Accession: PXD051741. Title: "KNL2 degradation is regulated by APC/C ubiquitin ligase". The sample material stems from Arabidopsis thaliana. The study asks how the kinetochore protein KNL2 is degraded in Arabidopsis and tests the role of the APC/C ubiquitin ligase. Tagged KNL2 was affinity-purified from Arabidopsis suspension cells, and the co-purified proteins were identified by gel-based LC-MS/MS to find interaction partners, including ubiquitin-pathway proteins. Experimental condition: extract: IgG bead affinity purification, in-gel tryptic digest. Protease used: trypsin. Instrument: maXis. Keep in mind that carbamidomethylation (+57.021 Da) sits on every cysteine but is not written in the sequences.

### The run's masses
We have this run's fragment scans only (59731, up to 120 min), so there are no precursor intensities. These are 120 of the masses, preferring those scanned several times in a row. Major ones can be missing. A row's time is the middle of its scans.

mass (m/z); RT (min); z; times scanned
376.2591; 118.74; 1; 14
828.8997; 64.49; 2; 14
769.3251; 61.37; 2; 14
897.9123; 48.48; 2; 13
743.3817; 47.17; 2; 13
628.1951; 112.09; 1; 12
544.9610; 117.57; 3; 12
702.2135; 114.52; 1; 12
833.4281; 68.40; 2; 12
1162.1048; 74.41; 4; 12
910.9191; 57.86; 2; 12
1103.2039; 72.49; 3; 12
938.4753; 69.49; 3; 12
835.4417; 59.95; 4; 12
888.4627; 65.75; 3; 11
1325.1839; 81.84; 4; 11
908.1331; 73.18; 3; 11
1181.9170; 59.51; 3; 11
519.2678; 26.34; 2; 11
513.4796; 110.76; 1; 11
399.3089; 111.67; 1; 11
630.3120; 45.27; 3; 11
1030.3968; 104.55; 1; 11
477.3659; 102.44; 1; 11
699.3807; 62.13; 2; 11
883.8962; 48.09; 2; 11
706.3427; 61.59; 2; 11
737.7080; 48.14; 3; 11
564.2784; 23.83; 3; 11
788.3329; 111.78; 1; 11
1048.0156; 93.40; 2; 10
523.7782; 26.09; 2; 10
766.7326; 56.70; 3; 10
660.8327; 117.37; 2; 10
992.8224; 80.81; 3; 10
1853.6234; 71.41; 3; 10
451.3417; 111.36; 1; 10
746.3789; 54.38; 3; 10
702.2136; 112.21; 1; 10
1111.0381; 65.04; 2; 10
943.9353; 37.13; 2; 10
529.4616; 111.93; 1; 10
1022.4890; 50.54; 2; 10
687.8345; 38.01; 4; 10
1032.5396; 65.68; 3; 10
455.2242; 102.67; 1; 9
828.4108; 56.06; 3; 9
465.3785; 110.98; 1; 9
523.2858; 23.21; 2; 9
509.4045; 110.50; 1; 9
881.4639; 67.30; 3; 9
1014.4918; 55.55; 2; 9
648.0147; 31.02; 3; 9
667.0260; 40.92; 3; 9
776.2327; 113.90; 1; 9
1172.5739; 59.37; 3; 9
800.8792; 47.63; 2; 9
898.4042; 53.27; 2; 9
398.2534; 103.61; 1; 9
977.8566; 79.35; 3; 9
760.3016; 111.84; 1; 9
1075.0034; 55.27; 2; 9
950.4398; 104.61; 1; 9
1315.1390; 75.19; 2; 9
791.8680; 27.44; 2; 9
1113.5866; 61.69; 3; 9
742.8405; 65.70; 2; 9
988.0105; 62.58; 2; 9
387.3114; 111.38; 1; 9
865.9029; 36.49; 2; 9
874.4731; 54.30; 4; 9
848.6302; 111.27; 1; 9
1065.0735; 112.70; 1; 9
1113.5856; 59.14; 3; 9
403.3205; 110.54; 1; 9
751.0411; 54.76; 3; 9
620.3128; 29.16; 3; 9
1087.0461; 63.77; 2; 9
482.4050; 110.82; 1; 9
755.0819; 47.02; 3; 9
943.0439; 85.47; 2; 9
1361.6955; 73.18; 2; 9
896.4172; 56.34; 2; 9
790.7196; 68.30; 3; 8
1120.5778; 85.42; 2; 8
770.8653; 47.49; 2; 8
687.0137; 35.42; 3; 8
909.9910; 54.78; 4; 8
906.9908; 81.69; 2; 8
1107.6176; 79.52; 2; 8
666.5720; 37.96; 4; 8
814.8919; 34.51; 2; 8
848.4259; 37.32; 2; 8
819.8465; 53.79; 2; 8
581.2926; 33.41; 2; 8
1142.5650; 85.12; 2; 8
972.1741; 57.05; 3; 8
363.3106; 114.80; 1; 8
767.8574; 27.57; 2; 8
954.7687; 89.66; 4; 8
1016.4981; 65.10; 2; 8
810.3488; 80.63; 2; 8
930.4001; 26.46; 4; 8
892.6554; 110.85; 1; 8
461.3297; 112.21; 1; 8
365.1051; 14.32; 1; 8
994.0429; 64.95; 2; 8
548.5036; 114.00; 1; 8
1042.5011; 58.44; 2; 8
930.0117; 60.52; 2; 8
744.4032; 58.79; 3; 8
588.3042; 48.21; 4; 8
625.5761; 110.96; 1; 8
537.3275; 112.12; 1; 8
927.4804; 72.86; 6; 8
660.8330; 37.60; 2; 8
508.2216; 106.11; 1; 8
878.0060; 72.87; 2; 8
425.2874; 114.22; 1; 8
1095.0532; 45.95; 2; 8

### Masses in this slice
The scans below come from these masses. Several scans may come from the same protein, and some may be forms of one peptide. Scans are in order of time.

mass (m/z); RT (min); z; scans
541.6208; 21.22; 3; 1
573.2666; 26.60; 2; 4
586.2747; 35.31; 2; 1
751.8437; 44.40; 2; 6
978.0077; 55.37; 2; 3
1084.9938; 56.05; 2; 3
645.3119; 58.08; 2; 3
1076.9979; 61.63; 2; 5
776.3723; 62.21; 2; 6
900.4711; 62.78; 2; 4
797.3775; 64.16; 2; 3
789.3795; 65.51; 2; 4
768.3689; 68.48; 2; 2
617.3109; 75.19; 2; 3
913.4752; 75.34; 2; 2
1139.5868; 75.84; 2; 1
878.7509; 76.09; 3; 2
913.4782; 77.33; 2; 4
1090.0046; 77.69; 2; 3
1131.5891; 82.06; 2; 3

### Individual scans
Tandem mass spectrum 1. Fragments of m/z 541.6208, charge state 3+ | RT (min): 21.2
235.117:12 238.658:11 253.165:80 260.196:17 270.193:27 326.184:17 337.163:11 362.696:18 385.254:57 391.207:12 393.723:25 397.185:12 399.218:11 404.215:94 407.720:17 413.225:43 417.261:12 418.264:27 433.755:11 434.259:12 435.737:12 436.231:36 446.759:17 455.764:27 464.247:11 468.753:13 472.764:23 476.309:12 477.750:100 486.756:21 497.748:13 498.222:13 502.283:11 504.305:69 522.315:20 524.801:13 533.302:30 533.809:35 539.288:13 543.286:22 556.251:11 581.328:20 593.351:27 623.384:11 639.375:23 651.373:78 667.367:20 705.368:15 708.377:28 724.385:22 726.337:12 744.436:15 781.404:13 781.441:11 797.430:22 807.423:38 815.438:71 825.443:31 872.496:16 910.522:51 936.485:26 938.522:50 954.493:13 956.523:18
Suggested sequence: TLTNEKEVDAHPLR [unlikely] or TLTNEKEVDAHPIR [unlikely]
Peak annotations (best match):
385.254,y3+
522.315,y4+
593.351,y5+
708.377,y6+
936.485,y8+
468.753,y8++
270.193,y2-H2O+
504.305,y4-H2O+

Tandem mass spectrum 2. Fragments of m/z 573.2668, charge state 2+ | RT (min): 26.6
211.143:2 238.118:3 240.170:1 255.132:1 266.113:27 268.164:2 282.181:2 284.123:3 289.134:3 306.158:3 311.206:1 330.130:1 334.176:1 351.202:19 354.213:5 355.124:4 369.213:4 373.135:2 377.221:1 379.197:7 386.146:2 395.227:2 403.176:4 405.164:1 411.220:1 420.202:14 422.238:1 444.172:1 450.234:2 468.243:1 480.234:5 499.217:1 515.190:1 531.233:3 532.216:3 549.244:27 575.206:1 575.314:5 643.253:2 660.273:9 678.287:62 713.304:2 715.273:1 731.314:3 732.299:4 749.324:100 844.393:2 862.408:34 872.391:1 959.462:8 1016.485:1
Suggested sequence: EGPLAEENMR [confident]
Peak annotations:
306.158,y2+
420.202,y3+
549.244,y4+
678.287,y5+
749.324,y6+
862.408,y7+
959.462,y8+
480.234,y8++
1016.485,y9+
284.123,b3+
468.243,b5+
289.134,y2-NH3+
403.176,y3-NH3+
531.233,y4-H2O+
532.216,y4-NH3+
660.273,y5-H2O+
731.314,y6-H2O+
732.299,y6-NH3+
844.393,y7-H2O+
266.113,b3-H2O+
379.197,b4-H2O+
450.234,b5-H2O+
211.143,internal PL
268.164,internal GPL
282.181,internal PLA
330.130,internal AEE
355.124,internal EEN-H2O
373.135,internal EEN
411.220,internal PLAE
444.172,internal AEEN

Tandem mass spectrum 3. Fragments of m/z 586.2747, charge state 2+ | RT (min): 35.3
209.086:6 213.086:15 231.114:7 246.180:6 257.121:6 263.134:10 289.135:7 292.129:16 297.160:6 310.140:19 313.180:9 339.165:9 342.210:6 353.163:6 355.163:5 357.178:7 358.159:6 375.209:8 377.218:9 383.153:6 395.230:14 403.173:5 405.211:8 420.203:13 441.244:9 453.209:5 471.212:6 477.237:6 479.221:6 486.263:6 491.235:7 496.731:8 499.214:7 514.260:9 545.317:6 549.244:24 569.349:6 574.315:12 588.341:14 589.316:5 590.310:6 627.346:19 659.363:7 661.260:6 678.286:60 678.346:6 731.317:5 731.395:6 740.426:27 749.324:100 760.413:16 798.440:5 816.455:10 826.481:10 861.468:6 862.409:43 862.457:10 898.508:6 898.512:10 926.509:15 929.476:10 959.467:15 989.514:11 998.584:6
Against scan 2, this peptide measures about 26.02 Da heavier. Recurring here: scan 2's y3+, y4+, y5+, y6+, y7+ and y8+. Shifted by that mass: scan 2's b3+ to 310.140.
Suggested sequence: [Delta:H(2)C(2)]-EGPLAEENMR [probable]
Peak annotations:
420.203,y3+
549.244,y4+
678.286,y5+
749.324,y6+
862.409,y7+
959.467,y8+
213.086,b2+
310.140,b3+
289.135,y2-NH3+
403.173,y3-NH3+
661.260,y5-NH3+
731.317,y6-H2O+
292.129,b3-H2O+
405.211,b4-H2O+

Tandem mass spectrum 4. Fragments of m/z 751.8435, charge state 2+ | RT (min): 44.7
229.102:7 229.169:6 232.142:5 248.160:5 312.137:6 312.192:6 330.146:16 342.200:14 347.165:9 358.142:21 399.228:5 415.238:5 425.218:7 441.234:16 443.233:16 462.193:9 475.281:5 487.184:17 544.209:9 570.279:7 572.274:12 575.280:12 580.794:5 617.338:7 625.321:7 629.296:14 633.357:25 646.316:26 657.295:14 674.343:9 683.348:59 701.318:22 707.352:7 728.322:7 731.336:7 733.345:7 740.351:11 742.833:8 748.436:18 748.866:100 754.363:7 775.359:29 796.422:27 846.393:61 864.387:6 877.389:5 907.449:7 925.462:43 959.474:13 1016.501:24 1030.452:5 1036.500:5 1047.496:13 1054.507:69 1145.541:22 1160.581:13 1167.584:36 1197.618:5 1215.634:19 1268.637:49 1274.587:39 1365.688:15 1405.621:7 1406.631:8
Suggested sequence: PMEEGLAEAIDDGR [confident]
Peak annotations:
232.142,y2+
347.165,y3+
462.193,y4+
575.280,y5+
646.316,y6+
775.359,y7+
846.393,y8+
959.474,y9+
1016.501,y10+
1145.541,y11+
1274.587,y12+
1405.621,y13+
229.102,b2+
358.142,b3+
487.184,b4+
544.209,b5+
657.295,b6+
728.322,b7+
629.296,y6-NH3+
330.146,a3+
742.833,precursor-H2O++
1406.631,y13+ isotope

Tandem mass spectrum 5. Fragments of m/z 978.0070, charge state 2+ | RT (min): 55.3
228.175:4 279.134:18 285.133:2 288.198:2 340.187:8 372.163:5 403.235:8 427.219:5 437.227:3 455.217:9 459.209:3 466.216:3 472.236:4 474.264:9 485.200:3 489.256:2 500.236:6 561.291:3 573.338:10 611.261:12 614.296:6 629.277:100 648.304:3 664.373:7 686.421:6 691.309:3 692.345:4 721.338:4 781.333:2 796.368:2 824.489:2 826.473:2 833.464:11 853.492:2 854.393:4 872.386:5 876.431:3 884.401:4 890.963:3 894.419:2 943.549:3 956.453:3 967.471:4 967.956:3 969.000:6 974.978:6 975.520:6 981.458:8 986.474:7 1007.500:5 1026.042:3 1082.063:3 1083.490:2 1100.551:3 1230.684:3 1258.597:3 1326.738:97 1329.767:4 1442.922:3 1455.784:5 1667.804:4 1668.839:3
Suggested sequence: SSDPLEPGTQASVLVADIR [confident]
Peak annotations:
288.198,y2+
403.235,y3+
474.264,y4+
573.338,y5+
686.421,y6+
943.549,y9+
1326.738,y13+
1455.784,y14+
833.464,y16++
890.963,y17++
500.236,b5+
629.277,b6+
884.401,b9+
1083.490,b11+
1667.804,b17+
611.261,b6-H2O+
969.000,precursor-H2O++
340.187,internal PLE
455.217,internal DPLE

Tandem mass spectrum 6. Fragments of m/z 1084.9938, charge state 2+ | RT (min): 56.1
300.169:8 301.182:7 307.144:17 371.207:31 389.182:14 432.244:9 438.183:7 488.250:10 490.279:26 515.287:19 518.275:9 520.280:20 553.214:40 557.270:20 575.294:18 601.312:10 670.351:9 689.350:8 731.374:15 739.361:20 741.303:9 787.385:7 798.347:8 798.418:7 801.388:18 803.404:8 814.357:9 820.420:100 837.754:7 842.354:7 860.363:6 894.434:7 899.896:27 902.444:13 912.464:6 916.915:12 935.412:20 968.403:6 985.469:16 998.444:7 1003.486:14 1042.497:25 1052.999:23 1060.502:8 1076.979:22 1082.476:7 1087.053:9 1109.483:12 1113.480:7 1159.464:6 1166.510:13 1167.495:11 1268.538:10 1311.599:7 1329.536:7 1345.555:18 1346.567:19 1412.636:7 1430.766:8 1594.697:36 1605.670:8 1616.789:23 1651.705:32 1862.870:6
Suggested sequence: IWAFGPETTGPNM[Oxidation]VVDMCK [confident]
Peak annotations:
307.144,y2+
438.183,y3+
553.214,y4+
1109.483,y9+
1166.510,y10+
1594.697,y14+
1651.705,y15+
899.896,y16++
935.412,y17++
300.169,b2+
371.207,b3+
518.275,b4+
575.294,b5+
801.388,b7+
902.444,b8+
1003.486,b9+
1060.502,b10+
1616.789,b15+
1862.870,b17+
985.469,b9-H2O+
1042.497,b10-H2O+
490.279,a4+
1052.999,precursor-CH4SO++

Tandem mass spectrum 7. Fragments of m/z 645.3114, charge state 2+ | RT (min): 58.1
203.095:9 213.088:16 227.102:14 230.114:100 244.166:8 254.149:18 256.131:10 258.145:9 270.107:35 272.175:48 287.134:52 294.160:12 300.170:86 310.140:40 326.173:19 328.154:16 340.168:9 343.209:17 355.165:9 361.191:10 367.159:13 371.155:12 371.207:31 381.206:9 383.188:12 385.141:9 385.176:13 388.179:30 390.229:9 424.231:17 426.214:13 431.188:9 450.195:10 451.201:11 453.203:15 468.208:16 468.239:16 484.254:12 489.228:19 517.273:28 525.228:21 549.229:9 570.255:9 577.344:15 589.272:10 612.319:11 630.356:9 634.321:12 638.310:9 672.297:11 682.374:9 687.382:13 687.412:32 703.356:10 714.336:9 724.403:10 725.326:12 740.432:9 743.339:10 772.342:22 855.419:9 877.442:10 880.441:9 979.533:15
Relative to scan 6, the neutral mass is about 879.36 Da lighter. Shared peaks include that scan's b2+ and b3+. Moved by the same mass: that scan's y9+ to 230.114 (y2+ here), y15+ to 772.342 (y8+ here).
Suggested sequence: IWAFGPETTGPN [confident]
Peak annotations:
230.114,y2+
287.134,y3+
388.179,y4+
489.228,y5+
772.342,y8+
300.170,b2+
371.207,b3+
213.088,y2-NH3+
270.107,y3-NH3+
371.155,y4-NH3+
272.175,a2+
343.209,a3+
227.102,internal PE
256.131,internal TGP
431.188,internal FGPE

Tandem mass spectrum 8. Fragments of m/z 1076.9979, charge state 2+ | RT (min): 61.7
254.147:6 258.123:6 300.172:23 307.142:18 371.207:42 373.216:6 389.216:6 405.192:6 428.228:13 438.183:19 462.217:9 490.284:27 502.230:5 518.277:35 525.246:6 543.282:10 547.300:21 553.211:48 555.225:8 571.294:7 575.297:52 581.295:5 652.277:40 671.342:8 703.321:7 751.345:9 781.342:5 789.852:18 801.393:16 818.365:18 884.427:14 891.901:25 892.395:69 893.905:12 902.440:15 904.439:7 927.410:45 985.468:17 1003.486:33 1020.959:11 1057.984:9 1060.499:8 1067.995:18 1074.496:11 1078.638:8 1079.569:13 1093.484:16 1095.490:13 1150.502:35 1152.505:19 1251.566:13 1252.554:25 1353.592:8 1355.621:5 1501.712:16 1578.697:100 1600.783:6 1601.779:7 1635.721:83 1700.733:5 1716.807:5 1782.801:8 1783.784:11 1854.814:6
Relative to scan 6, this peptide measures about 15.99 Da lighter. Recurring here: scan 6's b5+, b7+, b8+, b9+, b10+, y2+, y3+ and y4+. Shifted by that mass: scan 6's b15+ to 1600.783, y9+ to 1093.484, y10+ to 1150.502, y14+ to 1578.697, y15+ to 1635.721.
Suggested sequence: IWAFGPETTGPNMVVDMCK [confident]
Peak annotations:
307.142,y2+
438.183,y3+
553.211,y4+
652.277,y5+
751.345,y6+
1093.484,y9+
1150.502,y10+
1251.566,y11+
1578.697,y14+
789.852,y14++
1635.721,y15+
818.365,y15++
1782.801,y16+
891.901,y16++
927.410,y17++
300.172,b2+
371.207,b3+
518.277,b4+
575.297,b5+
801.393,b7+
902.440,b8+
1003.486,b9+
1060.499,b10+
1501.712,b14+
1600.783,b15+
781.342,y14-NH3++
884.427,b8-H2O+
985.468,b9-H2O+
490.284,a4+
547.300,a5+
1067.995,precursor-H2O++
258.123,internal WA
405.192,internal WAF
462.217,internal WAFG
1601.779,b15+ isotope

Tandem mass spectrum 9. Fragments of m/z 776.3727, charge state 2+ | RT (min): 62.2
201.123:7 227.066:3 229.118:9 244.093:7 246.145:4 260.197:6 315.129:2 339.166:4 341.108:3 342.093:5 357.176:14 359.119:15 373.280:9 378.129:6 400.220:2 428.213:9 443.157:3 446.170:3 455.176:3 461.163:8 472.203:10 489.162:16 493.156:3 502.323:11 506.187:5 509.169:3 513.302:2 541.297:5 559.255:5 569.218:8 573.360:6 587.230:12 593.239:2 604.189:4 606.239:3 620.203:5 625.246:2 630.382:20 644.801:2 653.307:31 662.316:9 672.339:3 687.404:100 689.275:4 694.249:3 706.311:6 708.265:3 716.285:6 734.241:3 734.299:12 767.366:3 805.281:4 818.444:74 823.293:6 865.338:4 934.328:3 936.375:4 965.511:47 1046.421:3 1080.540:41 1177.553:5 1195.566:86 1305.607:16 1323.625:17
Suggested sequence: DLQDDFMGGAEIIK [confident]
Peak annotations:
260.197,y2+
373.280,y3+
502.323,y4+
573.360,y5+
630.382,y6+
687.404,y7+
818.444,y8+
965.511,y9+
1080.540,y10+
1195.566,y11+
1323.625,y12+
662.316,y12++
229.118,b2+
357.176,b3+
472.203,b4+
587.230,b5+
734.299,b6+
865.338,b7+
1177.553,y11-H2O+
1305.607,y12-H2O+
653.307,y12-H2O++
339.166,b3-H2O+
455.176,b4-NH3+
569.218,b5-H2O+
716.285,b6-H2O+
201.123,a2+
767.366,precursor-H2O++
244.093,internal QD
315.129,internal GGAE
359.119,internal QDD
378.129,internal DDF
506.187,internal QDDF
509.169,internal DDFM

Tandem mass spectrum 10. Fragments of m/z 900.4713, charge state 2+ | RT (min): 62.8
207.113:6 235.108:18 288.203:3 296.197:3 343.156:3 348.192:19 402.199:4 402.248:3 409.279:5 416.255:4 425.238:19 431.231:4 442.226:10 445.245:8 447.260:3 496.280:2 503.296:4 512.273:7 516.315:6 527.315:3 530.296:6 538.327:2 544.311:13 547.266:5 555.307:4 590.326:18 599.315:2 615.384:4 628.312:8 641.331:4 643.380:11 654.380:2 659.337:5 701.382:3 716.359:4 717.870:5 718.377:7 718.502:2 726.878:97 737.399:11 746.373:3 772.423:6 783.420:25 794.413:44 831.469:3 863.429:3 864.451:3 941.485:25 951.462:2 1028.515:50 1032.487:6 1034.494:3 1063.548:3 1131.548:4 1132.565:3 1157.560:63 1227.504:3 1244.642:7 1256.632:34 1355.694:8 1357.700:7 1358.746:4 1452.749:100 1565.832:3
Suggested sequence: AYLPVVESFGFSSQLR [confident]
Peak annotations:
288.203,y2+
503.296,y4+
590.326,y5+
737.399,y6+
794.413,y7+
941.485,y8+
1028.515,y9+
1157.560,y10+
1256.632,y11+
1355.694,y12+
1452.749,y13+
726.878,y13++
1565.832,y14+
783.420,y14++
235.108,b2+
348.192,b3+
445.245,b4+
544.311,b5+
643.380,b6+
772.423,b7+
1063.548,b10+
717.870,y13-H2O++
207.113,a2+
516.315,a5+
615.384,a6+
296.197,internal PVV
409.279,internal LPVV
425.238,internal PVVE
512.273,internal PVVES
659.337,internal PVVESF
718.377,y13-H2O++ isotope
Further peaks fit a co-eluting peptide: NIDVLLVEQEVVGDEK [z=2] - b4+ 442.226, y9+ 1032.487, y10+ 1131.548, y11+ 1244.642

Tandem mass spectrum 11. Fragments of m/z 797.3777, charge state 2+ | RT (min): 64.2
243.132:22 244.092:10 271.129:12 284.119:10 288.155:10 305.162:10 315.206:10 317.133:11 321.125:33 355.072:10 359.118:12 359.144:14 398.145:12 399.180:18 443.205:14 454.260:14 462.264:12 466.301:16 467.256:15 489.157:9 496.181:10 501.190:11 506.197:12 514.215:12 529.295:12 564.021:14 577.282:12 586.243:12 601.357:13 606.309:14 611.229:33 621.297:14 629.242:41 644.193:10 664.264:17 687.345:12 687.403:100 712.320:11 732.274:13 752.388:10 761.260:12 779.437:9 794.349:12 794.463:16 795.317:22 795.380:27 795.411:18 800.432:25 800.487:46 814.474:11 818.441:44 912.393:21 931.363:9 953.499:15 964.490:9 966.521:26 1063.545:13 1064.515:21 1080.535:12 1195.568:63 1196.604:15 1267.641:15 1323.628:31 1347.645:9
Suggested sequence: [Acetyl]-DLQDDFMGGAEIIK [possible]
Peak annotations:
687.403,y7+
818.441,y8+
1080.535,y10+
1195.568,y11+
1323.628,y12+
271.129,b2+
514.215,b4+
629.242,b5+
800.432,y8-H2O+
611.229,b5-H2O+
243.132,a2+
359.118,internal QDD

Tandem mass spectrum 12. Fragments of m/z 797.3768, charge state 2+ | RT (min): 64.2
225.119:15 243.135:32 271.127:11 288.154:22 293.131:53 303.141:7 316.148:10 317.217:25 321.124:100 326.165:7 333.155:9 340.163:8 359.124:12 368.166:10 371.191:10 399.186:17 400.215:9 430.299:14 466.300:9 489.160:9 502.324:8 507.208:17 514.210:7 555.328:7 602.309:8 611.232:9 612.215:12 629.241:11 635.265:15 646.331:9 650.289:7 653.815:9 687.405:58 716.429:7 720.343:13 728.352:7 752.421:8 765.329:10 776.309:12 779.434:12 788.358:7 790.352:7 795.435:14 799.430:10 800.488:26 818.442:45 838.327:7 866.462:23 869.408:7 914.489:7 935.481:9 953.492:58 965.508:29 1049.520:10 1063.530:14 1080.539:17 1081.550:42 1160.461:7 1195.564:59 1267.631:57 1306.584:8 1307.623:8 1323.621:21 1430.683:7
Relative to scan 9, the neutral mass is about 42.01 Da heavier. Shared peaks include that scan's y4+, y7+, y8+, y9+, y10+, y11+ and y12+. Shifted by that mass: that scan's b2+ to 271.127, b3+ to 399.186, b4+ to 514.210, b5+ to 629.241, b6+ to 776.309.
Suggested sequence: [Acetyl]-DLQDDFMGGAEIIK [likely]
Peak annotations:
502.324,y4+
687.405,y7+
818.442,y8+
965.508,y9+
1080.539,y10+
1195.564,y11+
1323.621,y12+
271.127,b2+
399.186,b3+
514.210,b4+
629.241,b5+
776.309,b6+
1306.584,y12-NH3+
611.232,b5-H2O+
612.215,b5-NH3+
243.135,a2+
371.191,a3+

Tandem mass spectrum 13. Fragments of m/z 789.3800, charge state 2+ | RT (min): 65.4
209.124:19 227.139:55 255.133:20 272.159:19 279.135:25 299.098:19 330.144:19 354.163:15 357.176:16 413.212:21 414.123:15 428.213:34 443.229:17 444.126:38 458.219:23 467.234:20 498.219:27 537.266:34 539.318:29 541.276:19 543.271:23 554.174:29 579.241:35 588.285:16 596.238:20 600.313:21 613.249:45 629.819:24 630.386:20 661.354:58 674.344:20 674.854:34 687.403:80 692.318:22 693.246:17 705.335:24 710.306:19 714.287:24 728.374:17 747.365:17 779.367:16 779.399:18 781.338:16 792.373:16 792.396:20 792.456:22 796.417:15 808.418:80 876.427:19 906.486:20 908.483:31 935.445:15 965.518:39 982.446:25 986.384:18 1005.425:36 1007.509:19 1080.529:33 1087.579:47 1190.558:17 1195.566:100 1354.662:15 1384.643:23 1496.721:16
Suggested sequence: [Delta:H(2)C(2)]-DLQDDFMGGAEIIK [unlikely]
Peak annotations:
630.386,y6+
687.403,y7+
965.518,y9+
1080.529,y10+
1195.566,y11+
255.133,b2+
498.219,b4+
613.249,b5+
227.139,a2+
357.176,internal LQD

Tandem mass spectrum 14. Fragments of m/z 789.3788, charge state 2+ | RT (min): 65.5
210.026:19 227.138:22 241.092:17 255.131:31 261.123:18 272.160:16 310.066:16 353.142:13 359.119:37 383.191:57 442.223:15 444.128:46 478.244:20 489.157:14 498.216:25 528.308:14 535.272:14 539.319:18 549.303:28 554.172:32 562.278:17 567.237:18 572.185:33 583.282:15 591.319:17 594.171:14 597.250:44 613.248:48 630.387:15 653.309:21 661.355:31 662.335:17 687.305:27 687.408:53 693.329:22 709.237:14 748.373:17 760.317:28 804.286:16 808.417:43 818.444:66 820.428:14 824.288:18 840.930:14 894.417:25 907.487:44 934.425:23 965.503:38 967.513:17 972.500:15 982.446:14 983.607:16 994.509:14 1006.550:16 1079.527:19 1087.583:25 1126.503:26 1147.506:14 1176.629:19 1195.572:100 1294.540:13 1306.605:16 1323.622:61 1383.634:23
Against scan 9, this peptide measures about 26.01 Da heavier. The peaks in common include that scan's y6+, y7+, y8+, y9+, y11+ and y12+. Shifted by that mass: that scan's b2+ to 255.131, b3+ to 383.191, b4+ to 498.216, b5+ to 613.248, b6+ to 760.317.
Suggested sequence: [Delta:H(2)C(2)]-DLQDDFMGGAEIIK [probable]
Peak annotations:
630.387,y6+
687.408,y7+
818.444,y8+
965.503,y9+
1195.572,y11+
1323.622,y12+
255.131,b2+
383.191,b3+
498.216,b4+
613.248,b5+
760.317,b6+
1306.605,y12-NH3+
653.309,y12-H2O++
227.138,a2+
359.119,internal QDD

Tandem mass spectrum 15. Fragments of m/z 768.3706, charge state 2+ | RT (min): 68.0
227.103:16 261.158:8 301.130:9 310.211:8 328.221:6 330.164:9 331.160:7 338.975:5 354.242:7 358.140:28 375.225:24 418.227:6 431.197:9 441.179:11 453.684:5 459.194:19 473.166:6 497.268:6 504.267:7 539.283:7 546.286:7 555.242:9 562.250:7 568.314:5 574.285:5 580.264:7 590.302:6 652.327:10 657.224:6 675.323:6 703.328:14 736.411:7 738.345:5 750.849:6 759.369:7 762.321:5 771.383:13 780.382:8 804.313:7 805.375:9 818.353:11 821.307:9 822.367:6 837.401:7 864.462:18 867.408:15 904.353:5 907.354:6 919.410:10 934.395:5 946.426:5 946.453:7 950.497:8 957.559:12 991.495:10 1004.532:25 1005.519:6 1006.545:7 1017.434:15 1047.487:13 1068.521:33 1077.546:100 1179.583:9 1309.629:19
Suggested sequence: [Delta:H(2)C(2)]-EAMTPLSEFEDKL [probable]
Peak annotations:
375.225,y3+
504.267,y4+
780.382,y6+
867.408,y7+
1077.546,y9+
539.283,y9++
1309.629,y11+
227.103,b2+
358.140,b3+
459.194,b4+
441.179,b4-H2O+
738.345,b7-H2O+
431.197,a4+
759.369,precursor-H2O++
330.164,internal LSE
574.285,internal PLSEF
703.328,internal PLSEFE

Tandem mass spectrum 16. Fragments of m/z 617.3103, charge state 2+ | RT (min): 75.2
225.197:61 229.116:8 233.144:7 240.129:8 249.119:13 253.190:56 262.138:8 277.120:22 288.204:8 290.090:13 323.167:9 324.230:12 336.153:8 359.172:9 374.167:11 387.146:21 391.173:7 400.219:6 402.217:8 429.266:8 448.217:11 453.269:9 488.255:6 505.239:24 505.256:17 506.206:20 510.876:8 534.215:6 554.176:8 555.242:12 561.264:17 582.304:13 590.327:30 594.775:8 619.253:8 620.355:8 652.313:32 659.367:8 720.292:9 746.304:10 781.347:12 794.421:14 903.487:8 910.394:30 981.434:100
Suggested sequence: [Delta:H(2)C(2)]-ILAEEFGWDK [probable]
Peak annotations:
262.138,y2+
448.217,y3+
505.239,y4+
652.313,y5+
781.347,y6+
391.173,y6++
910.394,y7+
981.434,y8+
253.190,b2+
324.230,b3+
453.269,b4+
582.304,b5+
225.197,a2+
277.120,internal EF
506.206,internal FGWD

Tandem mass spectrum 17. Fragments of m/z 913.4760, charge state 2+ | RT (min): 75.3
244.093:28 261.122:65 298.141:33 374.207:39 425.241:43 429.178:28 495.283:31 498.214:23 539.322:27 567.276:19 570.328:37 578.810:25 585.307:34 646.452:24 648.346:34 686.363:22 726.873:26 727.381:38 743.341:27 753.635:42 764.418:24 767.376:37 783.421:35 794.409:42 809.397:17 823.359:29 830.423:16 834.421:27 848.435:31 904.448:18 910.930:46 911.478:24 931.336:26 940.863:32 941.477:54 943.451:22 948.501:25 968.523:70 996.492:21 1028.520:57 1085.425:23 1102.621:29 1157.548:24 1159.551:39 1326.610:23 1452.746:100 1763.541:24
Suggested sequence: [Delta:H(2)C(2)]-AYLPVVESFGFSSQLR [possible]
Peak annotations:
794.409,y7+
941.477,y8+
1028.520,y9+
1157.548,y10+
1452.746,y13+
726.873,y13++
783.421,y14++
261.122,b2+
374.207,b3+
570.328,b5+
425.241,internal PVVE
727.381,y13++ isotope

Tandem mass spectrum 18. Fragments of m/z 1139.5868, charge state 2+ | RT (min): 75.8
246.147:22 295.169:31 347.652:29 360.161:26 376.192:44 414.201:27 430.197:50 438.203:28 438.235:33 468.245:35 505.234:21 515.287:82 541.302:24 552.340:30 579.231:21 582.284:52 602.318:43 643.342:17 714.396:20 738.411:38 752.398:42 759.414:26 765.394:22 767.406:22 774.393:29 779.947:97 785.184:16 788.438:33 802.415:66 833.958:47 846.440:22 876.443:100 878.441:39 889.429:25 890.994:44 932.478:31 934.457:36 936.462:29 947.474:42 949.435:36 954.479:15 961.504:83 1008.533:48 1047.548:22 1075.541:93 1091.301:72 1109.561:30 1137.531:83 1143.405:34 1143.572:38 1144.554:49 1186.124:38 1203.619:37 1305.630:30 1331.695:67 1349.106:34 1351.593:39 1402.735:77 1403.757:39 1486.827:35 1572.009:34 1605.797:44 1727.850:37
Suggested sequence: LLEPVYM[Oxidation]VEIQAPEGALGGIY [probable]
Peak annotations:
295.169,y2+
876.443,y9+
947.474,y10+
1075.541,y11+
552.340,b5+
961.504,b8+
1203.619,b10+
1331.695,b11+
1402.735,b12+
468.245,internal PEGAL

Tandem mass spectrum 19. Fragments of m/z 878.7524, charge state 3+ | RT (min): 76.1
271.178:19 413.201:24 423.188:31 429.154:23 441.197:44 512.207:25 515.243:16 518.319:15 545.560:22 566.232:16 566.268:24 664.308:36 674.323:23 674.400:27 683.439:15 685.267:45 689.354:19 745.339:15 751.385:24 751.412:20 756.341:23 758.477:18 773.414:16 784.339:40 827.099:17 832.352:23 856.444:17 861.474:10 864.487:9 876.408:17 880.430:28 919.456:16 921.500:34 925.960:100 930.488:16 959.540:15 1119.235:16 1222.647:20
Suggested sequence: [Gln->pyro-Glu]-QETVEDVPCGNTVAMVGLDQFITK [probable]
Peak annotations:
864.487,y7+
921.500,y8+
1222.647,y11+
925.960,y17++
441.197,b4+
685.267,b6+
784.339,b7+
423.188,b4-H2O+
413.201,a4+
756.341,a7+
429.154,internal PCGN

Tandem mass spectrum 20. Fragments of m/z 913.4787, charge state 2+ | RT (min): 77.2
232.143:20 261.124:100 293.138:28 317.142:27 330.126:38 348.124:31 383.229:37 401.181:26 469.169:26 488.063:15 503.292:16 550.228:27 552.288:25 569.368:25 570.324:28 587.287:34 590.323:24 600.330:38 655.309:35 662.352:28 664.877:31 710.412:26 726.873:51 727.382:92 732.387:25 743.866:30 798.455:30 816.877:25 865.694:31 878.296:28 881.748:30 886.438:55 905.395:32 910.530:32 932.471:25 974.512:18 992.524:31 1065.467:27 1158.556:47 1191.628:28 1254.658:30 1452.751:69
Suggested sequence: [Delta:H(2)C(2)]-AYLPVVESFGFSSQLR [possible]
Peak annotations:
503.292,y4+
590.323,y5+
1452.751,y13+
726.873,y13++
261.124,b2+
570.324,b5+
798.455,b7+

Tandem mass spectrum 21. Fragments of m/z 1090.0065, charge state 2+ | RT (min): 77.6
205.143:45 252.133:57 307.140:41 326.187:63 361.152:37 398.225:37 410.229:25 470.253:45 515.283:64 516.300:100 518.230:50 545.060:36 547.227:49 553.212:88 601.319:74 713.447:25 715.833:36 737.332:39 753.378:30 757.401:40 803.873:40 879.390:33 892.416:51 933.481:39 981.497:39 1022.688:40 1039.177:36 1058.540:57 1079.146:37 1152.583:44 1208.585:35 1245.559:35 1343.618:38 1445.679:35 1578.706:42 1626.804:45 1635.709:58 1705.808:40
Suggested sequence: [Delta:H(2)C(2)]-IWAFGPETTGPNMVVDMCK [unlikely]
Peak annotations:
307.140,y2+
553.212,y4+
1578.706,y14+
1635.709,y15+
326.187,b2+
601.319,b5+
1626.804,b15+

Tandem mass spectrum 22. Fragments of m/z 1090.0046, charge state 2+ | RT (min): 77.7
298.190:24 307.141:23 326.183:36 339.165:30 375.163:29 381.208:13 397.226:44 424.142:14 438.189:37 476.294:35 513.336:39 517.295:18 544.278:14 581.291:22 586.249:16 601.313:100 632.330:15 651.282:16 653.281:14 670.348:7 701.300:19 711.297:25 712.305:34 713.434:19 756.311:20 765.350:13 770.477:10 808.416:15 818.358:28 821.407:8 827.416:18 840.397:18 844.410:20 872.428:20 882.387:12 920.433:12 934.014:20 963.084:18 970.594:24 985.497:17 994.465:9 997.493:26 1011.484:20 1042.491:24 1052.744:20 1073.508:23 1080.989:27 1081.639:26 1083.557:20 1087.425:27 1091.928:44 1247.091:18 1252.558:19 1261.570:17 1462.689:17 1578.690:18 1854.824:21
Suggested sequence: [Delta:H(2)C(2)]-IWAFGPETTGPNMVVDMCK [possible]
Peak annotations:
307.141,y2+
438.189,y3+
882.387,y7+
1578.690,y14+
818.358,y15++
326.183,b2+
397.226,b3+
601.313,b5+
827.416,b7+
1011.484,b9-H2O+
1854.824,b17-H2O+
298.190,a2+
1080.989,precursor-H2O++

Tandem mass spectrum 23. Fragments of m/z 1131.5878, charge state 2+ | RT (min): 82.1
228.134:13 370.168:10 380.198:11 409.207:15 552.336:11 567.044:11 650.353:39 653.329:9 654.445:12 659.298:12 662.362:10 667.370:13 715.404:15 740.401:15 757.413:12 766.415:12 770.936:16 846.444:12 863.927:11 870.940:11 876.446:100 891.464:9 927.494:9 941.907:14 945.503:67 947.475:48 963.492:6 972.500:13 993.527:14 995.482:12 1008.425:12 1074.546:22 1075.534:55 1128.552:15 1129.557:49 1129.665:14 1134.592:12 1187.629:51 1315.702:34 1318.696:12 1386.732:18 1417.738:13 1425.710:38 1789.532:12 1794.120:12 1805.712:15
Compared with scan 18, the neutral mass is about 16.00 Da lighter. Recurring here: scan 18's b5+, y9+, y10+ and y11+. Moved by the same mass: that scan's b8+ to 945.503, b10+ to 1187.629, b11+ to 1315.702, b12+ to 1386.732.
Suggested sequence: LLEPVYMVEIQAPEGALGGIY [confident]
Peak annotations:
409.207,y4+
650.353,y7+
876.446,y9+
947.475,y10+
1075.534,y11+
552.336,b5+
715.404,b6+
846.444,b7+
945.503,b8+
1074.546,b9+
1187.629,b10+
1315.702,b11+
1386.732,b12+
927.494,b8-H2O+
228.134,internal LGG

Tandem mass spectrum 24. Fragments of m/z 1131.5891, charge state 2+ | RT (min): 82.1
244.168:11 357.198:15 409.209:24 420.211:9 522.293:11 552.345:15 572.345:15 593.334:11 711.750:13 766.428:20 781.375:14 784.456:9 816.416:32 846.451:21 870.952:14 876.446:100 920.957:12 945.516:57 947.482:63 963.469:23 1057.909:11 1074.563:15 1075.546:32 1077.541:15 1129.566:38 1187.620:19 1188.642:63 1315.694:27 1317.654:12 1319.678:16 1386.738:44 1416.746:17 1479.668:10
Same precursor as scan 23 and at about the same time. The peaks in common include that scan's b9+, b10+, b11+, b12+, y4+, y9+, y10+ and y11+.
Suggested sequence: LLEPVYMVEIQAPEGALGGIY [confident]
Peak annotations:
409.209,y4+
522.293,y5+
593.334,y6+
876.446,y9+
947.482,y10+
1075.546,y11+
1188.642,y12+
1317.654,y13+
1416.746,y14+
552.345,b5+
846.451,b7+
945.516,b8+
1074.563,b9+
1187.620,b10+
1315.694,b11+
1386.738,b12+

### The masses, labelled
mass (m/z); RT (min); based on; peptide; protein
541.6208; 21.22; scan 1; TLTNEKEVDAHPLR (only a guess); LOS1, if the peptide is right
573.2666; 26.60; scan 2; EGPLAEENMR; LOS1
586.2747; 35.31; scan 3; [Delta:H(2)C(2)]-EGPLAEENMR; LOS1
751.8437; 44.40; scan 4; PMEEGLAEAIDDGR; LOS1
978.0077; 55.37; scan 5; SSDPLEPGTQASVLVADIR; LOS1
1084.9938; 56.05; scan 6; IWAFGPETTGPNM[Oxidation]VVDMCK; LOS1
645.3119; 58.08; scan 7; IWAFGPETTGPN; LOS1
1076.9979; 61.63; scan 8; IWAFGPETTGPNMVVDMCK; LOS1
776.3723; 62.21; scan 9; DLQDDFMGGAEIIK; LOS1
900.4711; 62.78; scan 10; AYLPVVESFGFSSQLR; LOS1
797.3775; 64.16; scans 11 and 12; [Acetyl]-DLQDDFMGGAEIIK (uncertain); LOS1, if the peptide is right
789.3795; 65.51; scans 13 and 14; [Delta:H(2)C(2)]-DLQDDFMGGAEIIK; LOS1
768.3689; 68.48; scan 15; [Delta:H(2)C(2)]-EAMTPLSEFEDKL; LOS1
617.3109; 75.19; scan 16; [Delta:H(2)C(2)]-ILAEEFGWDK; LOS1
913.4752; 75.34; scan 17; [Delta:H(2)C(2)]-AYLPVVESFGFSSQLR (only a guess); LOS1, if the peptide is right
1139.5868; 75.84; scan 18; LLEPVYM[Oxidation]VEIQAPEGALGGIY; LOS1
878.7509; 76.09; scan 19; [Gln->pyro-Glu]-QETVEDVPCGNTVAMVGLDQFITK; LOS1
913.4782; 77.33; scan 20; [Delta:H(2)C(2)]-AYLPVVESFGFSSQLR (only a guess); LOS1, if the peptide is right
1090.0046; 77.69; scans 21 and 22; [Delta:H(2)C(2)]-IWAFGPETTGPNMVVDMCK (only a guess); LOS1, if the peptide is right
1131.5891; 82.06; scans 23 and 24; LLEPVYMVEIQAPEGALGGIY; LOS1

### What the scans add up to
- Scans 2, 3, 4, 5, 6, 7, 8, 9, 10, 14, 15, 16, 18, 19, 23 and 24: 11 peptides of Elongation factor 2 (LOS1, Q9ASR1). These scans cover residues 440-463, 544-557, 593-606, 619-628, 634-652, 674-683, 725-745, 771-786, 806-824 and 831-843 of its 843 residues. Scans 1, 11, 12, 13, 17, 20, 21 and 22 may belong here too.